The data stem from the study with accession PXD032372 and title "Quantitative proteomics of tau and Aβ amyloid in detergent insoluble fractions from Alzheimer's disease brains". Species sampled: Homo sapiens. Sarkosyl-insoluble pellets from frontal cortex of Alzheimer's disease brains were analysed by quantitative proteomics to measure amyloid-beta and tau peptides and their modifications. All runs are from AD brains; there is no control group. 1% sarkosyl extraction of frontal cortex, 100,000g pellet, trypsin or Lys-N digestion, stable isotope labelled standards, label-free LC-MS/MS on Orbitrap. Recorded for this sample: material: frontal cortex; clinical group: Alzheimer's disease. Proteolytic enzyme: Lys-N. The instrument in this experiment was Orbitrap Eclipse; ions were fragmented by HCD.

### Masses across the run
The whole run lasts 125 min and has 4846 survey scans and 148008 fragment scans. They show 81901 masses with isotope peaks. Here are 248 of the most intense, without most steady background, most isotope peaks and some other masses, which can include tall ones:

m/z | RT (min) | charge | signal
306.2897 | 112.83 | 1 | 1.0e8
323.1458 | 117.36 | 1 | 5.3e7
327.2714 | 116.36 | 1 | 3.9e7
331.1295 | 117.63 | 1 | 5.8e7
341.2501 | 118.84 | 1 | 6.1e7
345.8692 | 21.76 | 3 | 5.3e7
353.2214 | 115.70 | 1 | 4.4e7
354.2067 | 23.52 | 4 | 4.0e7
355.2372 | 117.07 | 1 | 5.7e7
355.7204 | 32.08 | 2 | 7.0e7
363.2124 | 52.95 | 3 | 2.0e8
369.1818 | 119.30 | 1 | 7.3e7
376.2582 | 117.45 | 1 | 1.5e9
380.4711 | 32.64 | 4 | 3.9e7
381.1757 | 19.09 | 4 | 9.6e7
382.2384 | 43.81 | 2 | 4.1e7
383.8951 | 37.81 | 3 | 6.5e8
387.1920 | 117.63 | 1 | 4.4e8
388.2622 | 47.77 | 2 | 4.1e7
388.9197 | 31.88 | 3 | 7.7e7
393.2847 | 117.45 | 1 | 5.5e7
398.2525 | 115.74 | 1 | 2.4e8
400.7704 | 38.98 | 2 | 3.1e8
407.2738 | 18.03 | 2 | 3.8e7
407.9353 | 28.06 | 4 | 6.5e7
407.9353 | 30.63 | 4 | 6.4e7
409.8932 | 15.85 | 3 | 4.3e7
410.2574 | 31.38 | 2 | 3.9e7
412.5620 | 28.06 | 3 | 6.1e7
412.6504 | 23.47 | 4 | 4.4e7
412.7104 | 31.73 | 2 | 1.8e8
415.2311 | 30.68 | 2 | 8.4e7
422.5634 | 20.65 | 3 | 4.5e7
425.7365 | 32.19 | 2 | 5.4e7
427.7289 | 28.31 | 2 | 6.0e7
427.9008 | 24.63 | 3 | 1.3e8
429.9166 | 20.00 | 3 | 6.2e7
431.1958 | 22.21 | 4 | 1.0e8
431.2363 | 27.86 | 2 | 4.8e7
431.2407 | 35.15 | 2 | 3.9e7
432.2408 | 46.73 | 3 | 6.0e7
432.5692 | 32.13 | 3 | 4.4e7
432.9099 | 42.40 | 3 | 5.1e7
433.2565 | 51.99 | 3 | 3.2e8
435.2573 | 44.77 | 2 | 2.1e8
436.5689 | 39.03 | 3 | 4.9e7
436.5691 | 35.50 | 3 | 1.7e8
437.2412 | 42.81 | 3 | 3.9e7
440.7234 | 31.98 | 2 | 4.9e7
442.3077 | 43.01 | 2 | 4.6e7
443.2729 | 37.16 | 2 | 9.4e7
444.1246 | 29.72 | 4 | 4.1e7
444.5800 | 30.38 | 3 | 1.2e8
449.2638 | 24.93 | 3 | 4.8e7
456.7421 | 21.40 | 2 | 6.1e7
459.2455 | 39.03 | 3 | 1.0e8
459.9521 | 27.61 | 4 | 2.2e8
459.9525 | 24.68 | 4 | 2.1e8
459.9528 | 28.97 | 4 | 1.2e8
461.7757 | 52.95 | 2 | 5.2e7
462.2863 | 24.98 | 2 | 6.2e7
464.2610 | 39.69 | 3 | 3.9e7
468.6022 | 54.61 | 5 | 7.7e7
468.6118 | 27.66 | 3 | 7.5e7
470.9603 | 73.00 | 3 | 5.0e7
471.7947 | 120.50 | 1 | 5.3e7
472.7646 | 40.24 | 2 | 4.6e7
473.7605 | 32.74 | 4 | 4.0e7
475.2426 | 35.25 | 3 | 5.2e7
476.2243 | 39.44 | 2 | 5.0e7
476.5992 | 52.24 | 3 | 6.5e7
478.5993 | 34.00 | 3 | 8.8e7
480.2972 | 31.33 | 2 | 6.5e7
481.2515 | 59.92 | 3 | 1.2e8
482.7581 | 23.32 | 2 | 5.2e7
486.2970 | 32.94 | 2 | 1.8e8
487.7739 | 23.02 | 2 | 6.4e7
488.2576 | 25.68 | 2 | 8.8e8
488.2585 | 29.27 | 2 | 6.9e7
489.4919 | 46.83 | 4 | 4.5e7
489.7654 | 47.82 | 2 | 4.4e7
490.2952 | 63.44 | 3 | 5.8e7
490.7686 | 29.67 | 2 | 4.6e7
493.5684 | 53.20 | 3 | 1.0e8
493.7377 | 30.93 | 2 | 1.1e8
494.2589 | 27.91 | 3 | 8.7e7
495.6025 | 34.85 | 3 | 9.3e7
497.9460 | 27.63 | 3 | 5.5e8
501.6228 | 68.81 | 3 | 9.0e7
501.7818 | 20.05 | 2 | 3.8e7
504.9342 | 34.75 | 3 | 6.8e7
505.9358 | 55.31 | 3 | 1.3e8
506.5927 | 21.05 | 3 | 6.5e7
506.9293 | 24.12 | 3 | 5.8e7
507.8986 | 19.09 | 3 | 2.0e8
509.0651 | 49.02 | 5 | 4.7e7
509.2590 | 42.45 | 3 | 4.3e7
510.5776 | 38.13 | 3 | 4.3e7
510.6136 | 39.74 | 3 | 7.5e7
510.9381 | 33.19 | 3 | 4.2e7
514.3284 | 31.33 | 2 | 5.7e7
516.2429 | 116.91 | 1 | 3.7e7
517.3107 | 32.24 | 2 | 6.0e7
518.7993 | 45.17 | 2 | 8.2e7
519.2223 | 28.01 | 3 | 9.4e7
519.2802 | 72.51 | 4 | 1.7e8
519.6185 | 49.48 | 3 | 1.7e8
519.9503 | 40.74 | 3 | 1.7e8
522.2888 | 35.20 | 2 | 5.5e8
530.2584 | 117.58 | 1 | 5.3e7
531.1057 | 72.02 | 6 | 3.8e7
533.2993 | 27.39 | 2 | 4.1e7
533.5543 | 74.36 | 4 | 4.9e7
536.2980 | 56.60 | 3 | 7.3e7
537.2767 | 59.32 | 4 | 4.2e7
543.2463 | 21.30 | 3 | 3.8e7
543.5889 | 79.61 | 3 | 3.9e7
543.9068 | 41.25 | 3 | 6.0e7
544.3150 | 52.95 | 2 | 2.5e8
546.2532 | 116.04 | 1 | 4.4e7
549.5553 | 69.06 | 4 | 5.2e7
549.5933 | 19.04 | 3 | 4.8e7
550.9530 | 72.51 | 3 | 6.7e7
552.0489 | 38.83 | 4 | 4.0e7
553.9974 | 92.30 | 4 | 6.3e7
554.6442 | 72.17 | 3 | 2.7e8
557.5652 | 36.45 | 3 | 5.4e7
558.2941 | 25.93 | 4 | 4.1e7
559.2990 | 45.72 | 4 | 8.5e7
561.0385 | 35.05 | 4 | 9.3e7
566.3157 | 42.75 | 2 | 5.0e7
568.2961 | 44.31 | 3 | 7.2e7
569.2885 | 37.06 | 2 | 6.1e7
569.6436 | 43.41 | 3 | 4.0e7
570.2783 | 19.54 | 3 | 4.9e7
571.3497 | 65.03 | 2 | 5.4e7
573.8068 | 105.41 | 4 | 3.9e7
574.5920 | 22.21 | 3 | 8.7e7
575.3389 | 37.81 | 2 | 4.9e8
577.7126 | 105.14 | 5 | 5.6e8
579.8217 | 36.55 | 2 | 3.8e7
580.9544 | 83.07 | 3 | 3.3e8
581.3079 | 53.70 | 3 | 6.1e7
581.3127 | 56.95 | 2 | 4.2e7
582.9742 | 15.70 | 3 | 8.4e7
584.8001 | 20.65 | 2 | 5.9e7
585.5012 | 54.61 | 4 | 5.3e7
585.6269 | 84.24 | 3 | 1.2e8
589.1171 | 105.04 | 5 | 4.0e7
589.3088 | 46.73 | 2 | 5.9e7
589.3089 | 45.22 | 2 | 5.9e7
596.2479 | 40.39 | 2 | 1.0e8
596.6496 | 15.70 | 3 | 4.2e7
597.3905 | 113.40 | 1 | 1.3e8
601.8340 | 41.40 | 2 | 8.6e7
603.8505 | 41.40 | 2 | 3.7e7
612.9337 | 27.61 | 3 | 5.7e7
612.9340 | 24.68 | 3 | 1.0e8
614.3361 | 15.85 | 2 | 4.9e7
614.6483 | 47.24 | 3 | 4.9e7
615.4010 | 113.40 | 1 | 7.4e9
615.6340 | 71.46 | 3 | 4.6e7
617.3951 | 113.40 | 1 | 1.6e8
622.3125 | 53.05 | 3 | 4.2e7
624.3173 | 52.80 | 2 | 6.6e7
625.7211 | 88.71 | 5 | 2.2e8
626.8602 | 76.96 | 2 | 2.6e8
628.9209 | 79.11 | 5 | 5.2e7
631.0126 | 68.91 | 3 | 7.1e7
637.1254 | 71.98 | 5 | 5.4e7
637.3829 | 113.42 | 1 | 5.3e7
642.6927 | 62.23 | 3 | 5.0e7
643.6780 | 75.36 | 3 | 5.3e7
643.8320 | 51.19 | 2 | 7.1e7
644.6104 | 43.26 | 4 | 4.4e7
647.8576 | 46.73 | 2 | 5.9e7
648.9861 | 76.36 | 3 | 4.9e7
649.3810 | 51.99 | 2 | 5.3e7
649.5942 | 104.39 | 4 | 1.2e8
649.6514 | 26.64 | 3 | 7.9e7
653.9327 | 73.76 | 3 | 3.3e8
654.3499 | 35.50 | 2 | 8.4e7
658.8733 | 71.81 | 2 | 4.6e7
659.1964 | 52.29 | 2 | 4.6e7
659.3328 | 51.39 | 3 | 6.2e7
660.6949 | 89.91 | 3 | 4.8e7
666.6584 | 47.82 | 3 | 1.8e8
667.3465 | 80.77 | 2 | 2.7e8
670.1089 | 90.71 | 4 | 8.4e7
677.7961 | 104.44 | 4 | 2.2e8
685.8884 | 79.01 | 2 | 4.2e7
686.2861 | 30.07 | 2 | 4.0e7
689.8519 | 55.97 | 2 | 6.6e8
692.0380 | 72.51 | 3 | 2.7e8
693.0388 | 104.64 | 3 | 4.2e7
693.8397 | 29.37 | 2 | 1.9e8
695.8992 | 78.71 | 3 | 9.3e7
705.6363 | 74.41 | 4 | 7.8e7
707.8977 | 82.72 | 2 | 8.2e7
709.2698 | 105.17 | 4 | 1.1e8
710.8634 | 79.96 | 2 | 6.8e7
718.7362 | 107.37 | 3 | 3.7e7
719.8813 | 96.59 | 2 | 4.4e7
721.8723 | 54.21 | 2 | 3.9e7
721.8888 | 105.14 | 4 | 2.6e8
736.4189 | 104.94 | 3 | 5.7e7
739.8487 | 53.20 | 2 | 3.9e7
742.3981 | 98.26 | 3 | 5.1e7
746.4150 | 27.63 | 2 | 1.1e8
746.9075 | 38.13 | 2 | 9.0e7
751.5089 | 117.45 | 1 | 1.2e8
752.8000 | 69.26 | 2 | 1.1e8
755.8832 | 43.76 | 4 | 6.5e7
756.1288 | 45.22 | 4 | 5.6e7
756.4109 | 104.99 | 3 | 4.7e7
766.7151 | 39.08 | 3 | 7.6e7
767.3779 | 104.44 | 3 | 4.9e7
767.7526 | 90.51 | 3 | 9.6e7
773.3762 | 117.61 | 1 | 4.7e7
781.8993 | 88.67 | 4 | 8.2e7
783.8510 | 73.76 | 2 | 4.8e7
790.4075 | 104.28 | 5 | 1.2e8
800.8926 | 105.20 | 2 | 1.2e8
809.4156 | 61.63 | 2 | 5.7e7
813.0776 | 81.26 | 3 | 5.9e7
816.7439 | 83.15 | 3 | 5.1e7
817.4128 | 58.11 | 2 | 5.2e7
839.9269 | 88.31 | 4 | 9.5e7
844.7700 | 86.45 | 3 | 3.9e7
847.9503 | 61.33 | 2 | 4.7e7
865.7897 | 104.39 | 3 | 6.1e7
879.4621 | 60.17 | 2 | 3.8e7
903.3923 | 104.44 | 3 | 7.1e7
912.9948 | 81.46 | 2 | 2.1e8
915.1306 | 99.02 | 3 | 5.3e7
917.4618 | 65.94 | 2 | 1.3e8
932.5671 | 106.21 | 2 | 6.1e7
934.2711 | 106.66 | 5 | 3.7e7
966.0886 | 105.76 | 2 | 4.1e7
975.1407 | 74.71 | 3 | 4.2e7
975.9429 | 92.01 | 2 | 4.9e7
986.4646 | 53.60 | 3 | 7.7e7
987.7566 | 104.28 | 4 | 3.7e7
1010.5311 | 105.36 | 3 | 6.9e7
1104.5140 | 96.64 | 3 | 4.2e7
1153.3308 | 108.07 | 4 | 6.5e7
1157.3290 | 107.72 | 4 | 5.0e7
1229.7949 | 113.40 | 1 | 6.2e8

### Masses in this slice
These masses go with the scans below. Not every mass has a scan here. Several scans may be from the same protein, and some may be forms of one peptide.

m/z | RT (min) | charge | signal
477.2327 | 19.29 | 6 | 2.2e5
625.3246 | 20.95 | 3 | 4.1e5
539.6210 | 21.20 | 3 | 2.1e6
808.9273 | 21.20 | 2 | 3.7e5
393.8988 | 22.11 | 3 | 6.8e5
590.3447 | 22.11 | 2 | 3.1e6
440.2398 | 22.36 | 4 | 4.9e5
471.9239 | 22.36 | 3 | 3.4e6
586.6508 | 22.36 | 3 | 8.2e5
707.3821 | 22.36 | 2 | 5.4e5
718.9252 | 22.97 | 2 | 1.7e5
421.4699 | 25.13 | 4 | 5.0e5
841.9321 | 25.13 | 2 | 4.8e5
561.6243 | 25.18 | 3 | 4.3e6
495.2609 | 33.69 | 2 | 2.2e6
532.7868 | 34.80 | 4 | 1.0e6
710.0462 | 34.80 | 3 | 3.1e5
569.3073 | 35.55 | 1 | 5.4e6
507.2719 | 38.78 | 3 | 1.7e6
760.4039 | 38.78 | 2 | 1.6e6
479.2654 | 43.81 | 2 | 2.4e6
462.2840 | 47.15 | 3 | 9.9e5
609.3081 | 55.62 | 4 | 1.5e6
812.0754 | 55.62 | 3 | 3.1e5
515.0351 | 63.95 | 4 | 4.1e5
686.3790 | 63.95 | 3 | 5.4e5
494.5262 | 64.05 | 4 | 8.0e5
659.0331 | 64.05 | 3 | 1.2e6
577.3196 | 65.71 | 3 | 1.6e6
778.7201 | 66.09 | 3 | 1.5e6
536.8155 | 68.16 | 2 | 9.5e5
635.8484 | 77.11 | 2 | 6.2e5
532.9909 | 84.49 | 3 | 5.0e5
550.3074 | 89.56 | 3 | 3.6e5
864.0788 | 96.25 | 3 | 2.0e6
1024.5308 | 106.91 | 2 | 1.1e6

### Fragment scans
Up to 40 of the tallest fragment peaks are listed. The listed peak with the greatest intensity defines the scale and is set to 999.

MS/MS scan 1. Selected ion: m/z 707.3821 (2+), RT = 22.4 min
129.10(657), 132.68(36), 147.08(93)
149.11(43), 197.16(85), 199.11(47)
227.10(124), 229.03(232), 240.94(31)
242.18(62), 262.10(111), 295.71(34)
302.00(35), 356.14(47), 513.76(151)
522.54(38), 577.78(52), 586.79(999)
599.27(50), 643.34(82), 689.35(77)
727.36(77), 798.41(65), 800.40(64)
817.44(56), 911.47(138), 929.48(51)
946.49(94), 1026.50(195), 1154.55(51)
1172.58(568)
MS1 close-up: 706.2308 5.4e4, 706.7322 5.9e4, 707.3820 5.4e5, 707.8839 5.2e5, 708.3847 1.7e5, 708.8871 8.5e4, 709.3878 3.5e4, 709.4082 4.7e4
Candidate sequences:
1. KIPEEKDKALDQ (prob. 99%)
Annotated peaks:
147.08  y(1)
262.10  y(2)
689.35  y(6)
817.44  y(7)
946.49  y(8)
1172.58  y(10)
586.79  y(10)++
643.34  y(11)++
242.18  b(2)
1154.55  y(10)-H2O
577.78  y(10)-H2O++
199.11  PE-CO internal
227.10  PE internal
356.14  PEE internal
727.36  PEEKDK internal

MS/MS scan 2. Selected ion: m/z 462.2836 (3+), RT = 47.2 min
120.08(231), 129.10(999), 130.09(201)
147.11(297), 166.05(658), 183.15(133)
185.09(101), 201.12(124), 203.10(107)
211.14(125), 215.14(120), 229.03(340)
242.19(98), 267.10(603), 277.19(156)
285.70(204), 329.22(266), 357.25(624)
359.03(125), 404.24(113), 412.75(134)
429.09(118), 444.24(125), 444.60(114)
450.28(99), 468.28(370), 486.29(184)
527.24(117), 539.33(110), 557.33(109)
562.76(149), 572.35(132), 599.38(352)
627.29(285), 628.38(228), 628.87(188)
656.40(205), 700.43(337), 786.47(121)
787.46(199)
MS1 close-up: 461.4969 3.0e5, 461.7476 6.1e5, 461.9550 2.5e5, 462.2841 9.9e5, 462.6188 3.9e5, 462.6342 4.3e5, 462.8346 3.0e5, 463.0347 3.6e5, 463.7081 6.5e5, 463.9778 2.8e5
Candidate sequences:
1. KIKDLSTIEPLK (prob. 85%)
2. KLKDISTLEPLK (prob. 15%)
Annotated peaks for the leading candidate:
147.11  y(1)
357.25  y(3)
486.29  y(4)
599.38  y(5)
700.43  y(6)
787.46  y(7)
572.35  y(10)++
628.87  y(11)++
242.19  b(2)
786.47  b(7)
450.28  b(8)++
129.10  y(1)-H2O
130.09  y(1)-NH3
468.28  b(4)-NH3

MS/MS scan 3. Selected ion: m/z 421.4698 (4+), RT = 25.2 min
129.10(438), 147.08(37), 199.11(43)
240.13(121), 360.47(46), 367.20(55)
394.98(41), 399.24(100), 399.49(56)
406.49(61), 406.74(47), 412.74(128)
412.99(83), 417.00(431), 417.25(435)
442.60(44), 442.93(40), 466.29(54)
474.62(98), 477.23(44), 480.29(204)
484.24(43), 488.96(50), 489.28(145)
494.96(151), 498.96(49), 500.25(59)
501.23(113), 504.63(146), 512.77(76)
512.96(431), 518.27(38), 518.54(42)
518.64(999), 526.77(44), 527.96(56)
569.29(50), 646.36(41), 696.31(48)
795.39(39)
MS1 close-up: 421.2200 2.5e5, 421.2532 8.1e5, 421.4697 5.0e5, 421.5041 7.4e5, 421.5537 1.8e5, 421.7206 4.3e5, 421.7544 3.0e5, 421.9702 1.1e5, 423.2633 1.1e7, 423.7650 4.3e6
Candidate sequences:
1. KEPEPKDEVLQQKD (prob. 90%)
Annotated peaks:
518.27  y(4)
484.24  b(4)
477.23  b(8)++
526.77  b(9)++
500.25  y(4)-H2O
501.23  y(4)-NH3
240.13  b(2)-H2O

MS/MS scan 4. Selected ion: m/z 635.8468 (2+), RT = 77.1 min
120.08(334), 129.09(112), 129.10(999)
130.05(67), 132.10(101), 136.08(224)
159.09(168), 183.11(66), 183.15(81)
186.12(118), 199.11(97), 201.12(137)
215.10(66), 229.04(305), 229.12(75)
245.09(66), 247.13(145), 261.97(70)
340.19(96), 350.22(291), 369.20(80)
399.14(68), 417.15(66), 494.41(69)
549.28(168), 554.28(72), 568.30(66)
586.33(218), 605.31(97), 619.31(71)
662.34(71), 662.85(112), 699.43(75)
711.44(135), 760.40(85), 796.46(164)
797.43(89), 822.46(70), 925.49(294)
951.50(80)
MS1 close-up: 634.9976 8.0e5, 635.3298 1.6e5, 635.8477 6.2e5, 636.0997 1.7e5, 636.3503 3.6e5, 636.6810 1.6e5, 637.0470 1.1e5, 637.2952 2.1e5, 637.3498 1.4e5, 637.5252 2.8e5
Candidate sequences:
1. KSLGAEPLEVDL (prob. 90%)
Annotated peaks:
132.10  y(1)
247.13  y(2)
586.33  b(6)
796.46  b(8)
925.49  b(9)
229.12  y(2)-H2O
199.11  b(2)-NH3

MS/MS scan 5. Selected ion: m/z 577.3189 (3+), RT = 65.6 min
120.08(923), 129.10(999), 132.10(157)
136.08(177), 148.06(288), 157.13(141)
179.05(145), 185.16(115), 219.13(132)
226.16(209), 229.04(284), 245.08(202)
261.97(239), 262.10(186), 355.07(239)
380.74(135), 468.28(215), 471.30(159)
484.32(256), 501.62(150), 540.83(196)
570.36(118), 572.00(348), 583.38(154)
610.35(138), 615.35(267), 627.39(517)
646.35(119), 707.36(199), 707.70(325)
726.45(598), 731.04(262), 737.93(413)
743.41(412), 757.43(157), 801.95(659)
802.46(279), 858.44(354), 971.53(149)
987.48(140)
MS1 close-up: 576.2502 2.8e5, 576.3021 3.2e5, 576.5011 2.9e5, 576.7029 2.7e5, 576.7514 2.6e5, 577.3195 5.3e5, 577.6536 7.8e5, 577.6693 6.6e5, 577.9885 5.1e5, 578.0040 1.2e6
Candidate sequences:
1. KQLTVGVPKEIFQNE (prob. 99%)
Annotated peaks:
148.06  y(1)
262.10  y(2)
471.30  b(4)
570.36  b(5)
627.39  b(6)
726.45  b(7)
540.83  b(10)++
245.08  y(2)-NH3
987.48  y(8)-NH3
120.08  b(2)-H2O++
610.35  b(6)-NH3
468.28  PKEI internal
615.35  PKEIF internal
743.41  PKEIFQ internal

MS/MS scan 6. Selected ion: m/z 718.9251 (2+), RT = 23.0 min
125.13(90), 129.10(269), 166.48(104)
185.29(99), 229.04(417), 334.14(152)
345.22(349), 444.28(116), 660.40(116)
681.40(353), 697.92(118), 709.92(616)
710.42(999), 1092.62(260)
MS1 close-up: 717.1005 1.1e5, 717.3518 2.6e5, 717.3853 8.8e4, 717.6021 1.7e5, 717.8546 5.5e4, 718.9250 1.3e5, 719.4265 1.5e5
Candidate sequences:
1. KPASPARRLDLRG (prob. 60%)
Annotated peaks:
345.22  y(3)
1092.62  b(10)
681.40  b(12)++
709.92  precursor-H2O++
710.42  precursor-NH3++

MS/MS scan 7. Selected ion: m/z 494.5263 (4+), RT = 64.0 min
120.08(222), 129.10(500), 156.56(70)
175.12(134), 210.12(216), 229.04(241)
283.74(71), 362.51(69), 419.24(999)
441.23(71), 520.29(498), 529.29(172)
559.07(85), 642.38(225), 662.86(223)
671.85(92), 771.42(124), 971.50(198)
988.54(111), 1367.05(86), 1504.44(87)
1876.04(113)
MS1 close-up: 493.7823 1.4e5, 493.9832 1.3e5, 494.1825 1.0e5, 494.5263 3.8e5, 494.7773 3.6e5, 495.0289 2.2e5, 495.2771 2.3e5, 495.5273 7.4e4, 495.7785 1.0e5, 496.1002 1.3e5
Candidate sequences:
1. KTVAELEAEKAATITPFR (prob. 90%)
Annotated peaks:
175.12  y(1)
419.24  y(3)
210.12  y(3)++
520.29  y(4)
529.29  b(5)
642.38  b(6)
771.42  b(7)
971.50  b(9)
662.86  b(13)-H2O++
120.08  imm. F

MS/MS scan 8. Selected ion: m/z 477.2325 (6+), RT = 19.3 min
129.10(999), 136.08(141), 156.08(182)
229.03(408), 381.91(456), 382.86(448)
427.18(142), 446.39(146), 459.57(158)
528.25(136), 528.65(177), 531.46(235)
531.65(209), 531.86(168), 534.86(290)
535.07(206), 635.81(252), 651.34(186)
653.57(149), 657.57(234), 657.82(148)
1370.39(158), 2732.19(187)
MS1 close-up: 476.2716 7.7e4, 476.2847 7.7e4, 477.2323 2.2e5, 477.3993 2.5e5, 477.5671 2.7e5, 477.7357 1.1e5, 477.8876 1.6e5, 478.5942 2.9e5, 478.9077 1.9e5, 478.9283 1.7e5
Candidate sequences: no peptide assigned

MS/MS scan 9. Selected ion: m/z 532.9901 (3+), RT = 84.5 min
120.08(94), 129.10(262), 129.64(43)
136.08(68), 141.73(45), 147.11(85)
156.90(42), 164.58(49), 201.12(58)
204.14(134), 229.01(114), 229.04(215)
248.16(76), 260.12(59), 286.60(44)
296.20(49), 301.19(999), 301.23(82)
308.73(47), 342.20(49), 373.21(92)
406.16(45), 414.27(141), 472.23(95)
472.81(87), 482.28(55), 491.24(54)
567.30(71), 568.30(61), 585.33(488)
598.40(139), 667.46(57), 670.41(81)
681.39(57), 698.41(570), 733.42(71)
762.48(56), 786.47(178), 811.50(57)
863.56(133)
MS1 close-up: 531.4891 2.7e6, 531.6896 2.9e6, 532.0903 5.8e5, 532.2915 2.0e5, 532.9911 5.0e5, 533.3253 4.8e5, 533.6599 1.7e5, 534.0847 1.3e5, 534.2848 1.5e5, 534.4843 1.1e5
Candidate sequences:
1. KEVDILISTALIPGK (prob. 99%)
Annotated peaks:
147.11  y(1)
204.14  y(2)
301.19  y(3)
414.27  y(4)
598.40  y(6)
786.47  y(8)
670.41  y(13)++
472.23  b(4)
585.33  b(5)
698.41  b(6)
811.50  b(7)
129.10  y(1)-H2O
567.30  b(5)-H2O
568.30  b(5)-NH3
681.39  b(6)-NH3
201.12  IS internal
260.12  STA internal
342.20  DIL internal
373.21  ISTA internal

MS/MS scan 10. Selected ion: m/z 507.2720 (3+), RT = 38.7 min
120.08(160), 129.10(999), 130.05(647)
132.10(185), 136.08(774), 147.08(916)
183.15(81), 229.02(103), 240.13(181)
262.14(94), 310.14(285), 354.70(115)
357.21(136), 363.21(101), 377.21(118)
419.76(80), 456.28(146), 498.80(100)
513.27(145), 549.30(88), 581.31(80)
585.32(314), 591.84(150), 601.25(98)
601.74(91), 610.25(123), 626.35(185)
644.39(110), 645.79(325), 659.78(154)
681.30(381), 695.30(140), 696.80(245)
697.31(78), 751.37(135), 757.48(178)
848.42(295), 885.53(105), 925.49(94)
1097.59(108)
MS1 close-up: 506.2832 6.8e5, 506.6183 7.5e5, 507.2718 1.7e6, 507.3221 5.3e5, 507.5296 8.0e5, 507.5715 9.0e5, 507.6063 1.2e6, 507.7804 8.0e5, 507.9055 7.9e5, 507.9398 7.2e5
Candidate sequences:
1. KEVVEPKDTAIYQ (prob. 99%)
Annotated peaks:
147.08  y(1)
310.14  y(2)
357.21  b(3)
456.28  b(4)
585.32  b(5)
925.49  b(8)
549.30  b(10)++
130.05  y(1)-NH3
240.13  b(2)-H2O
513.27  PKDTA internal
626.35  PKDTAI internal
136.08  imm. Y

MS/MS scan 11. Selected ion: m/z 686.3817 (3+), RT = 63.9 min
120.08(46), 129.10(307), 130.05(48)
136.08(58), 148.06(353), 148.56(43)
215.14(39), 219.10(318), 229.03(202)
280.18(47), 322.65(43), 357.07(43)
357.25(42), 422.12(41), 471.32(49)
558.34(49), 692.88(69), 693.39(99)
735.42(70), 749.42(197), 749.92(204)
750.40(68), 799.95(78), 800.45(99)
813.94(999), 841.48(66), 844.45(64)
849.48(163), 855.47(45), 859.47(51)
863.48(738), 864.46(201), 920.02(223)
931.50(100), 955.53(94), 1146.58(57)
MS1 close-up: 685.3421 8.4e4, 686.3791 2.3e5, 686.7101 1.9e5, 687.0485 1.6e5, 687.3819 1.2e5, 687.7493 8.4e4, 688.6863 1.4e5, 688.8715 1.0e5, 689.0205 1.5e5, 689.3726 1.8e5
Candidate sequences:
1. KKLELSDNRVSGGLEVLAE (prob. 90%)
Annotated peaks:
148.06  y(1)
219.10  y(2)
129.10  b(2)++
692.88  b(13)++
749.42  b(14)++
813.94  b(15)++
863.48  b(16)++
920.02  b(17)++
130.05  y(1)-H2O
749.92  b(14)++ M+1

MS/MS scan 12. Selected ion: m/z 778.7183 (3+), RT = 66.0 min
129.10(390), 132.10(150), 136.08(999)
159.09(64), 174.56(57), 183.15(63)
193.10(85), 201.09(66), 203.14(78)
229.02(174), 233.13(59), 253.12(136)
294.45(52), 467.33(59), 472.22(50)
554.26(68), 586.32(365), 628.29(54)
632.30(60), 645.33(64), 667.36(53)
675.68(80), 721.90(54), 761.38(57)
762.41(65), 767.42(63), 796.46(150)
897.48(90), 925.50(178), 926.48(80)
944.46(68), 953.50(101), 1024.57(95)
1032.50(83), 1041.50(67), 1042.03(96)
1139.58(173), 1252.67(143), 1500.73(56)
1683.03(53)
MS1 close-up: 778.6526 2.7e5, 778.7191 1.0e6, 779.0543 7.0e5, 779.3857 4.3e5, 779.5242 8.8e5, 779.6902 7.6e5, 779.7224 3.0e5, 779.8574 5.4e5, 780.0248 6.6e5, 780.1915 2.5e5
Against scan 4, the neutral mass is about 1063.45 Da heavier. Recurring here: that scan's b(6), b(8) and b(9).
Candidate sequences:
1. KSLGAEPLEVDLKESGEGQGGYA (prob. 90%)
Annotated peaks:
253.12  y(2)
586.32  b(6)
796.46  b(8)
925.50  b(9)
1024.57  b(10)
1139.58  b(11)
1252.67  b(12)
1032.50  b(21)-H2O++
201.09  AE internal
667.36  PLEVDL internal
136.08  imm. Y

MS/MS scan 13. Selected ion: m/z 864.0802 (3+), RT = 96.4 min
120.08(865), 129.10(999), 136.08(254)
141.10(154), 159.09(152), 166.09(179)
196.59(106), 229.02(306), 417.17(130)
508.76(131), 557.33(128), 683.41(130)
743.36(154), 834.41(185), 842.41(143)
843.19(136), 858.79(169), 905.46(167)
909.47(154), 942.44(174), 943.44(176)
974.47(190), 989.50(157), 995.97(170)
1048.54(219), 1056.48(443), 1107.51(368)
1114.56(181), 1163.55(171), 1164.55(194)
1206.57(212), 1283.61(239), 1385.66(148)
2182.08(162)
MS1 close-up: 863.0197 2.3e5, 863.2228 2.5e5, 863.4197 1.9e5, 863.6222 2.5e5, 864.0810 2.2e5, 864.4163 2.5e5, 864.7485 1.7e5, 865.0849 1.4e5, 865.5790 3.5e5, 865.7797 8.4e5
Candidate sequences:
1. KSLDLFNC(cam)EVTNLNDYRENVF (prob. 90%)
Annotated peaks:
166.09  y(1)
942.44  y(7)
1056.48  y(8)
1283.61  y(10)
557.33  b(5)
1107.51  b(9)
1206.57  b(10)
1163.55  b(19)++
120.08  imm. F
136.08  imm. Y
943.44  y(7) M+1

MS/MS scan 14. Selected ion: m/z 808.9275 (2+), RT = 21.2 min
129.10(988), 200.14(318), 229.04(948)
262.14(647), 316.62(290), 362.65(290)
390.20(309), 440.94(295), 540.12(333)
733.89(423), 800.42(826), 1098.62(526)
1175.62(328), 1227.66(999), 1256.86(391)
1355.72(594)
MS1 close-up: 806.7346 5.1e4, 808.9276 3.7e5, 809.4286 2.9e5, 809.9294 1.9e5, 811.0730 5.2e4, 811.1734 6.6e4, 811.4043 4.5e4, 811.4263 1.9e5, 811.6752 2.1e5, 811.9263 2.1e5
Candidate sequences:
1. KALEQKDTALEQKD (prob. 90%)
Annotated peaks:
262.14  y(2)
390.20  y(3)
200.14  b(2)
1098.62  b(10)
1227.66  b(11)
1355.72  b(12)
733.89  b(13)-NH3++
800.42  precursor-NH3++

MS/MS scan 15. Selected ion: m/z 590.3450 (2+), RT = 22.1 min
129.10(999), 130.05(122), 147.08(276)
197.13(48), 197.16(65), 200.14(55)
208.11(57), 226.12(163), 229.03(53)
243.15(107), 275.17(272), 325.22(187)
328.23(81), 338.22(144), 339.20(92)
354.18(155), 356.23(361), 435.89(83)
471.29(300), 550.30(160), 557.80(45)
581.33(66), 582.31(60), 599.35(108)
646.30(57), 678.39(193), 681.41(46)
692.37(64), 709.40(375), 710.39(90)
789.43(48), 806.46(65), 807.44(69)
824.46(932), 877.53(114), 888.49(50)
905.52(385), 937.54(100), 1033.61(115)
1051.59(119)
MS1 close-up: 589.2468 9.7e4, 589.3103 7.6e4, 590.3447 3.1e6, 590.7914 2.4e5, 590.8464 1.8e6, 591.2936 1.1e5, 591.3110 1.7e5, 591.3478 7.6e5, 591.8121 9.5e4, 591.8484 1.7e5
Candidate sequences:
1. KNIPQGAPVKQ (prob. 99%)
Annotated peaks:
147.08  y(1)
275.17  y(2)
471.29  y(4)
599.35  y(6)
824.46  y(8)
937.54  y(9)
1051.59  y(10)
243.15  b(2)
356.23  b(3)
581.33  b(5)
709.40  b(7)
806.46  b(8)
905.52  b(9)
1033.61  b(10)
130.05  y(1)-NH3
807.44  y(8)-NH3
226.12  b(2)-NH3
338.22  b(3)-H2O
339.20  b(3)-NH3
692.37  b(7)-NH3
789.43  b(8)-NH3
888.49  b(9)-NH3
328.23  a(3)
681.41  a(7)
877.53  a(9)
197.13  PV internal
325.22  PVK internal
354.18  PQGA internal
550.30  PQGAPV internal

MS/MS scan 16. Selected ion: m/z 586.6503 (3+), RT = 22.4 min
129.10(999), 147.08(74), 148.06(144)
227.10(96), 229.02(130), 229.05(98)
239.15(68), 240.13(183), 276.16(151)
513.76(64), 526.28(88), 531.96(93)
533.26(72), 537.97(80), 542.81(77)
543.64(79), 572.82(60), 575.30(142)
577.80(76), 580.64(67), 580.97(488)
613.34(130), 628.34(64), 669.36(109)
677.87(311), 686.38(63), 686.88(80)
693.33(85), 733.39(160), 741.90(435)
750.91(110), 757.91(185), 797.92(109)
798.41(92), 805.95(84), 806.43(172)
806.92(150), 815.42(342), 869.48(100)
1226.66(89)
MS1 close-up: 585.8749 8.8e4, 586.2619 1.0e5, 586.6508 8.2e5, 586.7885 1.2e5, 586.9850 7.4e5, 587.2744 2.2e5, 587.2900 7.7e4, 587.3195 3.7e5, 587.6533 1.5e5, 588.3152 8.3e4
Candidate sequences:
1. KDLEQKDRVLEQKE (prob. 99%)
Annotated peaks:
148.06  y(1)
276.16  y(2)
533.26  y(4)
572.82  y(9)++
757.91  y(12)++
815.42  y(13)++
613.34  b(10)++
677.87  b(11)++
741.90  b(12)++
805.95  b(13)++
628.34  y(5)-H2O
806.43  y(13)-H2O++
806.92  y(13)-NH3++
227.10  b(2)-NH3
669.36  b(11)-NH3++
733.39  b(12)-NH3++
580.97  precursor-NH3+++

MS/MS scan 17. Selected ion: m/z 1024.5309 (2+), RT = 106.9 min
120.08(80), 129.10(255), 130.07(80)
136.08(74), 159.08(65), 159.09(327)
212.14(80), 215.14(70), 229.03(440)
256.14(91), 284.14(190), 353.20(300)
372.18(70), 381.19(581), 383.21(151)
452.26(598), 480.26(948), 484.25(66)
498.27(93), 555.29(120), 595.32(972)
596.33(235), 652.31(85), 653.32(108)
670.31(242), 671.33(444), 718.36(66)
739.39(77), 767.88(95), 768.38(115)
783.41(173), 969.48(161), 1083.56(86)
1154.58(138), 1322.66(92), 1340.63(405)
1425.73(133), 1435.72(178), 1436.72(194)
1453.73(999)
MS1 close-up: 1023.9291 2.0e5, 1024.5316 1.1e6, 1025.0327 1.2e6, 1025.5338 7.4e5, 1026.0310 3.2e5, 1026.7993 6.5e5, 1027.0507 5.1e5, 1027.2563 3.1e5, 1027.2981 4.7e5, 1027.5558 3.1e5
Candidate sequences:
1. KNEPTTPSWLADIPPWVP (prob. 90%)
Annotated peaks:
215.14  y(2)
498.27  y(4)
595.32  y(5)
372.18  b(3)
671.33  b(6)
768.38  b(7)
1154.58  b(10)
1340.63  b(12)
1453.73  b(13)
383.21  y(3)-H2O
480.26  y(4)-H2O
653.32  b(6)-H2O
1435.72  b(13)-H2O
1436.72  b(13)-NH3
718.36  b(13)-H2O++
1425.73  a(13)
256.14  PW-CO internal
284.14  PW internal
381.19  PPW internal
484.25  PSWL internal
555.29  PSWLA internal
670.31  PTTPSW internal
159.09  imm. W

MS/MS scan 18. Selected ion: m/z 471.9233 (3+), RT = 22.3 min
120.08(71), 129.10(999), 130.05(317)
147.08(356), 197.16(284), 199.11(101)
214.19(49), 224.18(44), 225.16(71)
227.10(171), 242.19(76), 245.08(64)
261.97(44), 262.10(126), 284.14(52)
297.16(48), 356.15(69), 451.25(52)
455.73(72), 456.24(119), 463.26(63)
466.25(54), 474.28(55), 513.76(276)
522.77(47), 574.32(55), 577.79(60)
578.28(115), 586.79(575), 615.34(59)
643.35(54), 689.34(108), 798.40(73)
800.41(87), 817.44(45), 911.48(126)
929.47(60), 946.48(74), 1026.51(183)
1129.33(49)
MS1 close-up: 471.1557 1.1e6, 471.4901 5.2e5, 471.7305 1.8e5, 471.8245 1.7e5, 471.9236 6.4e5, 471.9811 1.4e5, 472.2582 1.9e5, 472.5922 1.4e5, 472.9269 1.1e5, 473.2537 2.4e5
The same neutral mass as scan 1, in a different charge state and at about the same time. The peaks in common include scan 1's b(2), y(1), y(2), y(6), y(7), y(8) and y(10)++.
Candidate sequences:
1. KIPEEKDKALDQ (prob. 99%)
Annotated peaks:
147.08  y(1)
262.10  y(2)
574.32  y(5)
689.34  y(6)
817.44  y(7)
946.48  y(8)
586.79  y(10)++
242.19  b(2)
130.05  y(1)-NH3
245.08  y(2)-NH3
800.41  y(7)-NH3
577.79  y(10)-H2O++
578.28  y(10)-NH3++
224.18  b(2)-H2O
225.16  b(2)-NH3
214.19  a(2)
466.25  precursor-NH3+++
199.11  PE-CO internal
227.10  PE internal
356.15  PEE internal

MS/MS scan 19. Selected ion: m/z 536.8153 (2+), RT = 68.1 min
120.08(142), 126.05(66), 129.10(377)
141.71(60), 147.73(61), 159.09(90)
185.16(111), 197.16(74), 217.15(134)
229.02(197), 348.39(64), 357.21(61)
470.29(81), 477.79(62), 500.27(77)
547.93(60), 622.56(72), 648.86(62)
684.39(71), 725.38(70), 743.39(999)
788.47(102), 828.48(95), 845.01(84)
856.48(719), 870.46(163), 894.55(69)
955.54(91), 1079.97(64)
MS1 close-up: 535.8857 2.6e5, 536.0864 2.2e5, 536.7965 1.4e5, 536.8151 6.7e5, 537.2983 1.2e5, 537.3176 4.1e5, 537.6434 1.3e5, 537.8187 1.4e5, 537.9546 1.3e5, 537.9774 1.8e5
Candidate sequences:
1. KEVLASDLVV (prob. 99%)
Annotated peaks:
217.15  y(2)
357.21  b(3)
470.29  b(4)
743.39  b(7)
856.48  b(8)
955.54  b(9)
725.38  b(7)-H2O
828.48  a(8)

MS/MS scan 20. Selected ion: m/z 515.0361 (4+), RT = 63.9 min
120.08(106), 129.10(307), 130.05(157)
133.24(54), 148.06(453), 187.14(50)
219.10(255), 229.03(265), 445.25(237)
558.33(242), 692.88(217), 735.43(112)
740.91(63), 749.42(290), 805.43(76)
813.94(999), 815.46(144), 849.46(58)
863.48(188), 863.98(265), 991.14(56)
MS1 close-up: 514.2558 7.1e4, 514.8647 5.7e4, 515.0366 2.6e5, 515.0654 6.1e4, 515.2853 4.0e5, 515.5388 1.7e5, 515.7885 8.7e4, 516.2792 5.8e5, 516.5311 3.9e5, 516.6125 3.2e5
The same neutral mass as scan 11, at another charge and at about the same time. The peaks in common include that scan's b(2)++, b(13)++, b(14)++, b(15)++, b(16)++, y(1) and y(2).
Candidate sequences:
1. KKLELSDNRVSGGLEVLAE (prob. 90%)
Annotated peaks:
148.06  y(1)
219.10  y(2)
129.10  b(2)++
692.88  b(13)++
749.42  b(14)++
813.94  b(15)++
863.48  b(16)++
130.05  y(1)-H2O
740.91  b(14)-NH3++
805.43  b(15)-NH3++
863.98  b(16)++ M+1

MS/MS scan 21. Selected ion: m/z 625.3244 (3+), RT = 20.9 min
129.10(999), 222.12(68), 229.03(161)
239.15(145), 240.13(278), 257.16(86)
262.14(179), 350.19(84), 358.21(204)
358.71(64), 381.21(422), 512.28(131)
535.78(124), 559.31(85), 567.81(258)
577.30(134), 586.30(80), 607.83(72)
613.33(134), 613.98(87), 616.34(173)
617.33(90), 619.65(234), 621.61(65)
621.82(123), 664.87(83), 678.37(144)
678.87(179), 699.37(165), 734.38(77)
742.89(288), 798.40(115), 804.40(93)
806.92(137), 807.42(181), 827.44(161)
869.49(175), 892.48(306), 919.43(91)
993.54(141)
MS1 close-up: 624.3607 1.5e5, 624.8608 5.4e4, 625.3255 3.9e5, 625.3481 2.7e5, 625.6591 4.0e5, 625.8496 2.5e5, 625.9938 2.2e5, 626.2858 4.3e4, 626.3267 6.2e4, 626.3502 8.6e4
Candidate sequences:
1. KGRDLEQKDTALEQKD (prob. 99%)
Annotated peaks:
262.14  y(2)
804.40  y(7)
919.43  y(8)
699.37  b(6)
350.19  b(6)++
827.44  b(7)
535.78  b(9)++
586.30  b(10)++
621.82  b(11)++
678.37  b(12)++
742.89  b(13)++
806.92  b(14)++
577.30  b(10)-H2O++
734.38  b(13)-NH3++
798.40  b(14)-NH3++
619.65  precursor-NH3+++
807.42  b(14)++ M+1
Likely also present: KQTPQASKPPAP [z=2] - b(2) 257.16, b(3) 358.21, y(4) 381.21, y(9) 892.48, y(10) 993.54

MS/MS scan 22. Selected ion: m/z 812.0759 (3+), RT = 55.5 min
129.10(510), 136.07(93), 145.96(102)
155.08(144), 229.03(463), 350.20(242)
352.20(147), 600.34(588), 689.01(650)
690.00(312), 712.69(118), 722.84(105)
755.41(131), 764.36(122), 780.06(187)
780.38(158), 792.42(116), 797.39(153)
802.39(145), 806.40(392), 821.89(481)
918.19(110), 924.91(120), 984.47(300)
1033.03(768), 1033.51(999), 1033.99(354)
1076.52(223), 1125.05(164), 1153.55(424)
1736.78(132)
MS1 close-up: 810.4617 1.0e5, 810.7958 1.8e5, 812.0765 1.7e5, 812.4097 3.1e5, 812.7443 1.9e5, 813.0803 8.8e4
Candidate sequences:
1. KGPSPPLN(deam)GNILSC(cam)SPDRRSPSP (prob. 90%)
Annotated peaks:
350.20  y(6)++
821.89  y(15)++
984.47  y(18)++
1076.52  y(20)++
1125.05  y(21)++
1153.55  y(22)++
792.42  b(8)
797.39  y(7)-NH3
352.20  b(4)-H2O
802.39  b(16)-NH3++
806.40  precursor-NH3+++

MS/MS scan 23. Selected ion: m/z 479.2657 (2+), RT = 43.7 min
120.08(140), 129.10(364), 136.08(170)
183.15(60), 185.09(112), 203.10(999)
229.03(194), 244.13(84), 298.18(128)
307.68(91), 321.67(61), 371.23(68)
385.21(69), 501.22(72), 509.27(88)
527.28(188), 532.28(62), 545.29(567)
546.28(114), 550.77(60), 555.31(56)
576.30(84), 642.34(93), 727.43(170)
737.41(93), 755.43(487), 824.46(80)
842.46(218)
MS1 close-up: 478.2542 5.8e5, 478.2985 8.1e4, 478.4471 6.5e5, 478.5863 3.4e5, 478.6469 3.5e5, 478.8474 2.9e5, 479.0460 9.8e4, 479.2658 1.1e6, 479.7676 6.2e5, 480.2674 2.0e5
Candidate sequences:
1. KELSSPISP (prob. 99%)
Annotated peaks:
203.10  y(2)
371.23  b(3)
545.29  b(5)
642.34  b(6)
321.67  b(6)++
755.43  b(7)
842.46  b(8)
185.09  y(2)-H2O
298.18  y(3)-H2O
527.28  b(5)-H2O
737.41  b(7)-H2O
824.46  b(8)-H2O
727.43  a(7)
385.21  LSSP internal

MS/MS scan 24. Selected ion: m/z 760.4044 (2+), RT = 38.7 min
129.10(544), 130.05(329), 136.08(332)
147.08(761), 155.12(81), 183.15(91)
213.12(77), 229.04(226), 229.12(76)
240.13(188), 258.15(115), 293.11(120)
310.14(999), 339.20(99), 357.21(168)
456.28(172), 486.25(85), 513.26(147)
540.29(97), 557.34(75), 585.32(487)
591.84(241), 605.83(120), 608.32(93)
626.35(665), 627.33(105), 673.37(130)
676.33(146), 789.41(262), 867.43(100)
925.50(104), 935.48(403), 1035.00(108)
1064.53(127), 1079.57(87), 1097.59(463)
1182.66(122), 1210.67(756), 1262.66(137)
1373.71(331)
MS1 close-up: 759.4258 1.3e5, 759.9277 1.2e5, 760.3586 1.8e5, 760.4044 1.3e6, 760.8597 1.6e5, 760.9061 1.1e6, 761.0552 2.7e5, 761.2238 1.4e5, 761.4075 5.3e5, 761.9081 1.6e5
Same neutral mass as scan 10, in a different charge state and at about the same time. The peaks in common include scan 10's b(3), b(4), b(5), b(8), y(1) and y(2).
Candidate sequences:
1. KEVVEPKDTAIYQ (prob. 99%)
Annotated peaks:
147.08  y(1)
310.14  y(2)
935.48  y(8)
1064.53  y(9)
1262.66  y(11)
258.15  b(2)
357.21  b(3)
456.28  b(4)
585.32  b(5)
925.50  b(8)
1097.59  b(10)
1210.67  b(11)
605.83  b(11)++
1373.71  b(12)
130.05  y(1)-NH3
293.11  y(2)-NH3
240.13  b(2)-H2O
339.20  b(3)-H2O
1079.57  b(10)-H2O
540.29  b(10)-H2O++
229.12  EV internal
626.35  PKDTAI internal
136.08  imm. Y

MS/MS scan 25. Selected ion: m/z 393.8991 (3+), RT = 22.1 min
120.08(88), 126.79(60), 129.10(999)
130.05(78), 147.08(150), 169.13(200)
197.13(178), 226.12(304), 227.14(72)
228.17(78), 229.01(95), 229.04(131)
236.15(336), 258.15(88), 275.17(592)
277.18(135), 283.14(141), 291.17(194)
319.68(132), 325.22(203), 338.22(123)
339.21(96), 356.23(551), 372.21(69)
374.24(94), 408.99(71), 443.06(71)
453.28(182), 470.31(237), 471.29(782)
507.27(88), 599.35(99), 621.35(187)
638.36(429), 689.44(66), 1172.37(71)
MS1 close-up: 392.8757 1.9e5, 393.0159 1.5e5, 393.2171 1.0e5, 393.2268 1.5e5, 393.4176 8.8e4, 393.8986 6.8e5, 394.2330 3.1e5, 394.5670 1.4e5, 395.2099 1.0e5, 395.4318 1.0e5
Same neutral mass as scan 15, in a different charge state and at about the same time. The peaks in common include scan 15's b(3), y(1), y(2), y(4) and y(6).
Candidate sequences:
1. KNIPQGAPVKQ (prob. 99%)
Annotated peaks:
147.08  y(1)
275.17  y(2)
374.24  y(3)
471.29  y(4)
236.15  y(4)++
599.35  y(6)
356.23  b(3)
453.28  b(4)
227.14  b(4)++
291.17  b(5)++
638.36  b(6)
319.68  b(6)++
130.05  y(1)-NH3
258.15  y(2)-NH3
226.12  b(2)-NH3
338.22  b(3)-H2O
339.21  b(3)-NH3
169.13  PV-CO internal
197.13  PV internal
228.17  VK internal
283.14  PQG internal
325.22  PVK internal

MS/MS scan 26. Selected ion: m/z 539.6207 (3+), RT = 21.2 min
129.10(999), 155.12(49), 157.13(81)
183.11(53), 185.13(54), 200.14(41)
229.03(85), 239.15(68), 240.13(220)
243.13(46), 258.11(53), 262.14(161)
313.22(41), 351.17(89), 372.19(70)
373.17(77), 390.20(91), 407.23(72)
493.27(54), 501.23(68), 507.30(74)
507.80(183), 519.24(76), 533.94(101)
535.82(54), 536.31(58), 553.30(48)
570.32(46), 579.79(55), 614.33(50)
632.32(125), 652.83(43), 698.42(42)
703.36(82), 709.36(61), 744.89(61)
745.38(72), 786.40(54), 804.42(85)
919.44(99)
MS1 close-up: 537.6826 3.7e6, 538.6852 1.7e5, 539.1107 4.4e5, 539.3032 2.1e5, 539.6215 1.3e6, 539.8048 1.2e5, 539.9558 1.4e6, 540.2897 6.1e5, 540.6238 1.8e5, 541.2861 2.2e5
The same neutral mass as scan 14, at another charge and at about the same time. Shared peaks include scan 14's b(2), y(2) and y(3).
Candidate sequences:
1. KALEQKDTALEQKD (prob. 99%)
Annotated peaks:
262.14  y(2)
390.20  y(3)
519.24  y(4)
632.32  y(5)
703.36  y(6)
804.42  y(7)
919.44  y(8)
652.83  y(11)++
709.36  y(12)++
744.89  y(13)++
200.14  b(2)
313.22  b(3)
570.32  b(5)
698.42  b(6)
407.23  b(7)++
493.27  b(9)++
614.33  b(11)++
372.19  y(3)-H2O
373.17  y(3)-NH3
501.23  y(4)-H2O
786.40  y(7)-H2O
579.79  y(10)-NH3++
183.11  b(2)-NH3
553.30  b(5)-NH3
533.94  precursor-NH3+++
157.13  AL-CO internal
185.13  AL internal
243.13  LE internal
258.11  EQ internal
745.38  y(13)++ M+1

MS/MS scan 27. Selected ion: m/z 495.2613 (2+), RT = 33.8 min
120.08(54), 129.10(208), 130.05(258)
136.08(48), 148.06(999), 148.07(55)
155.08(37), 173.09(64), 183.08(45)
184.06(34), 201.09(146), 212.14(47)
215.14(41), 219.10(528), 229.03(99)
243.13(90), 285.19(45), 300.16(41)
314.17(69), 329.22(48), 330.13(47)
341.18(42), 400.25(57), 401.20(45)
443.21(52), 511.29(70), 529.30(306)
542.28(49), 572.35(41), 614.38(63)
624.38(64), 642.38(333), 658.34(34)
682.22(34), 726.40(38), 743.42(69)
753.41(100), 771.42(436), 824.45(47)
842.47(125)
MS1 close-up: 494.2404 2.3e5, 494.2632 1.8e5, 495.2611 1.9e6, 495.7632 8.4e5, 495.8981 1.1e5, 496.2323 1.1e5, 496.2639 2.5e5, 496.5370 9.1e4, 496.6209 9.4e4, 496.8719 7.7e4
Relative to scan 7, this peptide measures about 985.57 Da lighter. Recurring here: scan 7's b(5), b(6) and b(7).
Candidate sequences:
1. KTVAELEAE (prob. 99%)
Annotated peaks:
148.06  y(1)
219.10  y(2)
329.22  b(3)
400.25  b(4)
529.30  b(5)
642.38  b(6)
771.42  b(7)
842.47  b(8)
130.05  y(1)-H2O
201.09  y(2)-H2O
330.13  y(3)-H2O
443.21  y(4)-H2O
212.14  b(2)-H2O
511.29  b(5)-H2O
624.38  b(6)-H2O
753.41  b(7)-H2O
824.45  b(8)-H2O
614.38  a(6)
743.42  a(7)
215.14  EL-CO internal
243.13  EL internal
300.16  VAE internal
314.17  AEL internal
401.20  TVAE internal

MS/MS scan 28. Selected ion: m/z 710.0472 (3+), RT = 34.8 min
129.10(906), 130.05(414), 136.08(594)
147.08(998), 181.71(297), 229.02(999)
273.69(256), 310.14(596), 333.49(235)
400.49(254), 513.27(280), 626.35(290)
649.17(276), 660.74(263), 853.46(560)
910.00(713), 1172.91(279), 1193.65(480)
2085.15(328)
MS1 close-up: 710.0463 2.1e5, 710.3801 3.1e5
Relative to scan 24, the neutral mass is about 608.33 Da heavier. Recurring here: scan 24's y(1) and y(2). Shifted by that mass, divided by the ion's charge: scan 24's b(5) to 1193.65 (b(10) here), b(11)++ to 910.00 (b(16)++ here).
Candidate sequences:
1. KTLEHKEVVEPKDTAIYQ (prob. 60%)
Annotated peaks:
147.08  y(1)
310.14  y(2)
1193.65  b(10)
853.46  b(15)++
910.00  b(16)++
130.05  y(1)-NH3
626.35  PKDTAI internal
136.08  imm. Y

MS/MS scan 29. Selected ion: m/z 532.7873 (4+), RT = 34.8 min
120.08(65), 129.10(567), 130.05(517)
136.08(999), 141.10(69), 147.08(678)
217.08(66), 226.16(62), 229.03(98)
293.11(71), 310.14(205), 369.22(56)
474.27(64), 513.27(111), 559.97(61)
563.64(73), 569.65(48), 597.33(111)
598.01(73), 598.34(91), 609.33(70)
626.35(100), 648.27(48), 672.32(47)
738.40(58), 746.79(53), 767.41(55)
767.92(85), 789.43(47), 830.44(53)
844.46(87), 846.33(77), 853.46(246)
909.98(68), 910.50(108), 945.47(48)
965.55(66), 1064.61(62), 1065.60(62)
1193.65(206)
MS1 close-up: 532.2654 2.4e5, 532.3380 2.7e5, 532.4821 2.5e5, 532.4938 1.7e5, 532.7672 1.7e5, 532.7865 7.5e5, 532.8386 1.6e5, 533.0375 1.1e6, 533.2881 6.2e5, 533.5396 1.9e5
Against scan 24, the neutral mass is about 608.33 Da heavier. The peaks in common include that scan's y(1) and y(2). Moved by the same mass: that scan's b(3) to 965.55 (b(8) here), b(4) to 1064.61 (b(9) here), b(5) to 1193.65 (b(10) here).
Candidate sequences:
1. KTLEHKEVVEPKDTAIYQ (prob. 99%)
Annotated peaks:
147.08  y(1)
310.14  y(2)
609.33  b(5)
369.22  b(6)++
965.55  b(8)
1064.61  b(9)
1193.65  b(10)
597.33  b(10)++
767.41  b(13)++
853.46  b(15)++
130.05  y(1)-NH3
293.11  y(2)-NH3
474.27  b(8)-H2O++
844.46  b(15)-H2O++
217.08  DT internal
226.16  PK internal
513.27  PKDTA internal
626.35  PKDTAI internal
136.08  imm. Y

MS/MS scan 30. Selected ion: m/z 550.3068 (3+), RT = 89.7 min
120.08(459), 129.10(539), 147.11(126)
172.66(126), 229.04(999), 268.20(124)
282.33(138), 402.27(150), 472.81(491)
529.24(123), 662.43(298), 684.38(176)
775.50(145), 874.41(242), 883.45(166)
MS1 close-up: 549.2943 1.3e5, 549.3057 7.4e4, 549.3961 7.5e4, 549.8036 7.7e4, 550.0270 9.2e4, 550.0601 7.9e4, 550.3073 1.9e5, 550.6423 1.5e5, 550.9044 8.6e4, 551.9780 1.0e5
Candidate sequences:
1. KTAMNVNDLFLAIAK (prob. 90%)
Annotated peaks:
147.11  y(1)
402.27  y(4)
662.43  y(6)
775.50  y(7)
874.41  b(8)
129.10  y(1)-H2O
529.24  b(5)-NH3
120.08  imm. F

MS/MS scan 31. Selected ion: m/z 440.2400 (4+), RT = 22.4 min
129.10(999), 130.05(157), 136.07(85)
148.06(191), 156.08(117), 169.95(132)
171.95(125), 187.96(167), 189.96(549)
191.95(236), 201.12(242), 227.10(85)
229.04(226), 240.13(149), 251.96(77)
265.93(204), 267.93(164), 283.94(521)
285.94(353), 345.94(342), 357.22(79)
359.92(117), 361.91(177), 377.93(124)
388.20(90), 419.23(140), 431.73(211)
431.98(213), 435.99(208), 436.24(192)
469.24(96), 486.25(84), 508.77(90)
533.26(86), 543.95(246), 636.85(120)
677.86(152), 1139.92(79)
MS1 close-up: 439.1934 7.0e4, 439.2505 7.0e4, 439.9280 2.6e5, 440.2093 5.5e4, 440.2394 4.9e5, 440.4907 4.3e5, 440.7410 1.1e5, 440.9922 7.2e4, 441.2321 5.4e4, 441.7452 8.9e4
Same neutral mass as scan 16, at another charge and at about the same time. Shared peaks include scan 16's b(11)++, y(1) and y(4).
Candidate sequences:
1. KDLEQKDRVLEQKE (prob. 99%)
Annotated peaks:
148.06  y(1)
533.26  y(4)
508.77  y(8)++
636.85  y(10)++
543.95  y(13)+++
357.22  b(3)
486.25  b(4)
677.86  b(11)++
130.05  y(1)-H2O
227.10  b(2)-NH3
469.24  b(4)-NH3
435.99  precursor-NH3++++
436.24  precursor-NH3++++ M+1

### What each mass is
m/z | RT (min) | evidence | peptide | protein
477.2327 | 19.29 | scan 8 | unknown | -
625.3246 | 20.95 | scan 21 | KGRDLEQKDTALEQKD | MAP1A
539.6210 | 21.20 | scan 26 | KALEQKDTALEQKD | MAP1A
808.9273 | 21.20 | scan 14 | KALEQKDTALEQKD | MAP1A
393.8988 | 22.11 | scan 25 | KNIPQGAPVKQ | NNT
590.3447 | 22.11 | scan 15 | KNIPQGAPVKQ | NNT
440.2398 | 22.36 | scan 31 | KDLEQKDRVLEQKE | MAP1A
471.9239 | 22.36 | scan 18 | KIPEEKDKALDQ | MAP1A
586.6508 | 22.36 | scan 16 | KDLEQKDRVLEQKE | MAP1A
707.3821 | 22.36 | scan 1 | KIPEEKDKALDQ | MAP1A
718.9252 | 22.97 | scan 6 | KPASPARRLDLRG (uncertain) | MAP1A, if the peptide is right
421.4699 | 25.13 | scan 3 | KEPEPKDEVLQQKD | MAP1A
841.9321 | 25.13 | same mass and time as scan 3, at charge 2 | KEPEPKDEVLQQKD | MAP1A
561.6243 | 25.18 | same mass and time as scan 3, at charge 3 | KEPEPKDEVLQQKD | MAP1A
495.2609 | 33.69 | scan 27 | KTVAELEAE | NNT
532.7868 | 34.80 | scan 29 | KTLEHKEVVEPKDTAIYQ | MAP1A
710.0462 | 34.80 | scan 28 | KTLEHKEVVEPKDTAIYQ (uncertain) | MAP1A, if the peptide is right
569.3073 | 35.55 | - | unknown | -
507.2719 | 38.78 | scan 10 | KEVVEPKDTAIYQ | MAP1A
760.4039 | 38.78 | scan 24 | KEVVEPKDTAIYQ | MAP1A
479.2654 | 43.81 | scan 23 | KELSSPISP | MAP1A
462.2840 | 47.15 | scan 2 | KIKDLSTIEPLK | ANP32A (or a close relative)
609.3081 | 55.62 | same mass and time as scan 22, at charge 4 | KGPSPPLN(deam)GNILSC(cam)SPDRRSPSP | MAP1A
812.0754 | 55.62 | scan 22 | KGPSPPLN(deam)GNILSC(cam)SPDRRSPSP | MAP1A
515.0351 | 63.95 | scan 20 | KKLELSDNRVSGGLEVLAE | ANP32A
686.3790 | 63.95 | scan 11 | KKLELSDNRVSGGLEVLAE | ANP32A
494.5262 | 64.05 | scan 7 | KTVAELEAEKAATITPFR | NNT
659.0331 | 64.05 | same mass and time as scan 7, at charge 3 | KTVAELEAEKAATITPFR | NNT
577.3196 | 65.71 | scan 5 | KQLTVGVPKEIFQNE | NNT
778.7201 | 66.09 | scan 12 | KSLGAEPLEVDLKESGEGQGGYA | NNT
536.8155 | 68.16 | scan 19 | KEVLASDLVV | NNT
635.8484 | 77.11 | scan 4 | KSLGAEPLEVDL | NNT
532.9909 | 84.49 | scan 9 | KEVDILISTALIPGK | NNT
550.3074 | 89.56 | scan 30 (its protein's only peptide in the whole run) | KTAMNVNDLFLAIAK | RAB5B (rests on one peptide)
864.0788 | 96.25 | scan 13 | KSLDLFNC(cam)EVTNLNDYRENVF | ANP32A
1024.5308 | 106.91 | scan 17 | KNEPTTPSWLADIPPWVP | MAP1A

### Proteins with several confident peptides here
- Scans 1, 3, 10, 14, 16, 17, 18, 21, 22, 23, 24, 26, 29 and 31: 10 peptides of Microtubule-associated protein 1A (MAP1A, P78559). These scans cover residues 1358-1389, 1411-1426, 1455-1468, 1476-1501, 1830-1847, 2015-2023 and 2071-2093 of its 2803 residues. Scans 6 and 28 may belong here too.
- Scans 2, 11, 13 and 20: 3 peptides of Acidic leucine-rich nuclear phosphoprotein 32 family member A (ANP32A, P39687). These scans cover residues 67-85, 99-110 and 116-136 of its 249 residues. 1 of the peptides could also come from a close relative.
- Scans 4, 5, 7, 9, 12, 15, 19, 25 and 27: 8 peptides of NAD(P) transhydrogenase, mitochondrial (NNT, Q13423). These scans cover residues 55-69, 117-126, 267-289, 309-323 and 442-470 of its 1086 residues.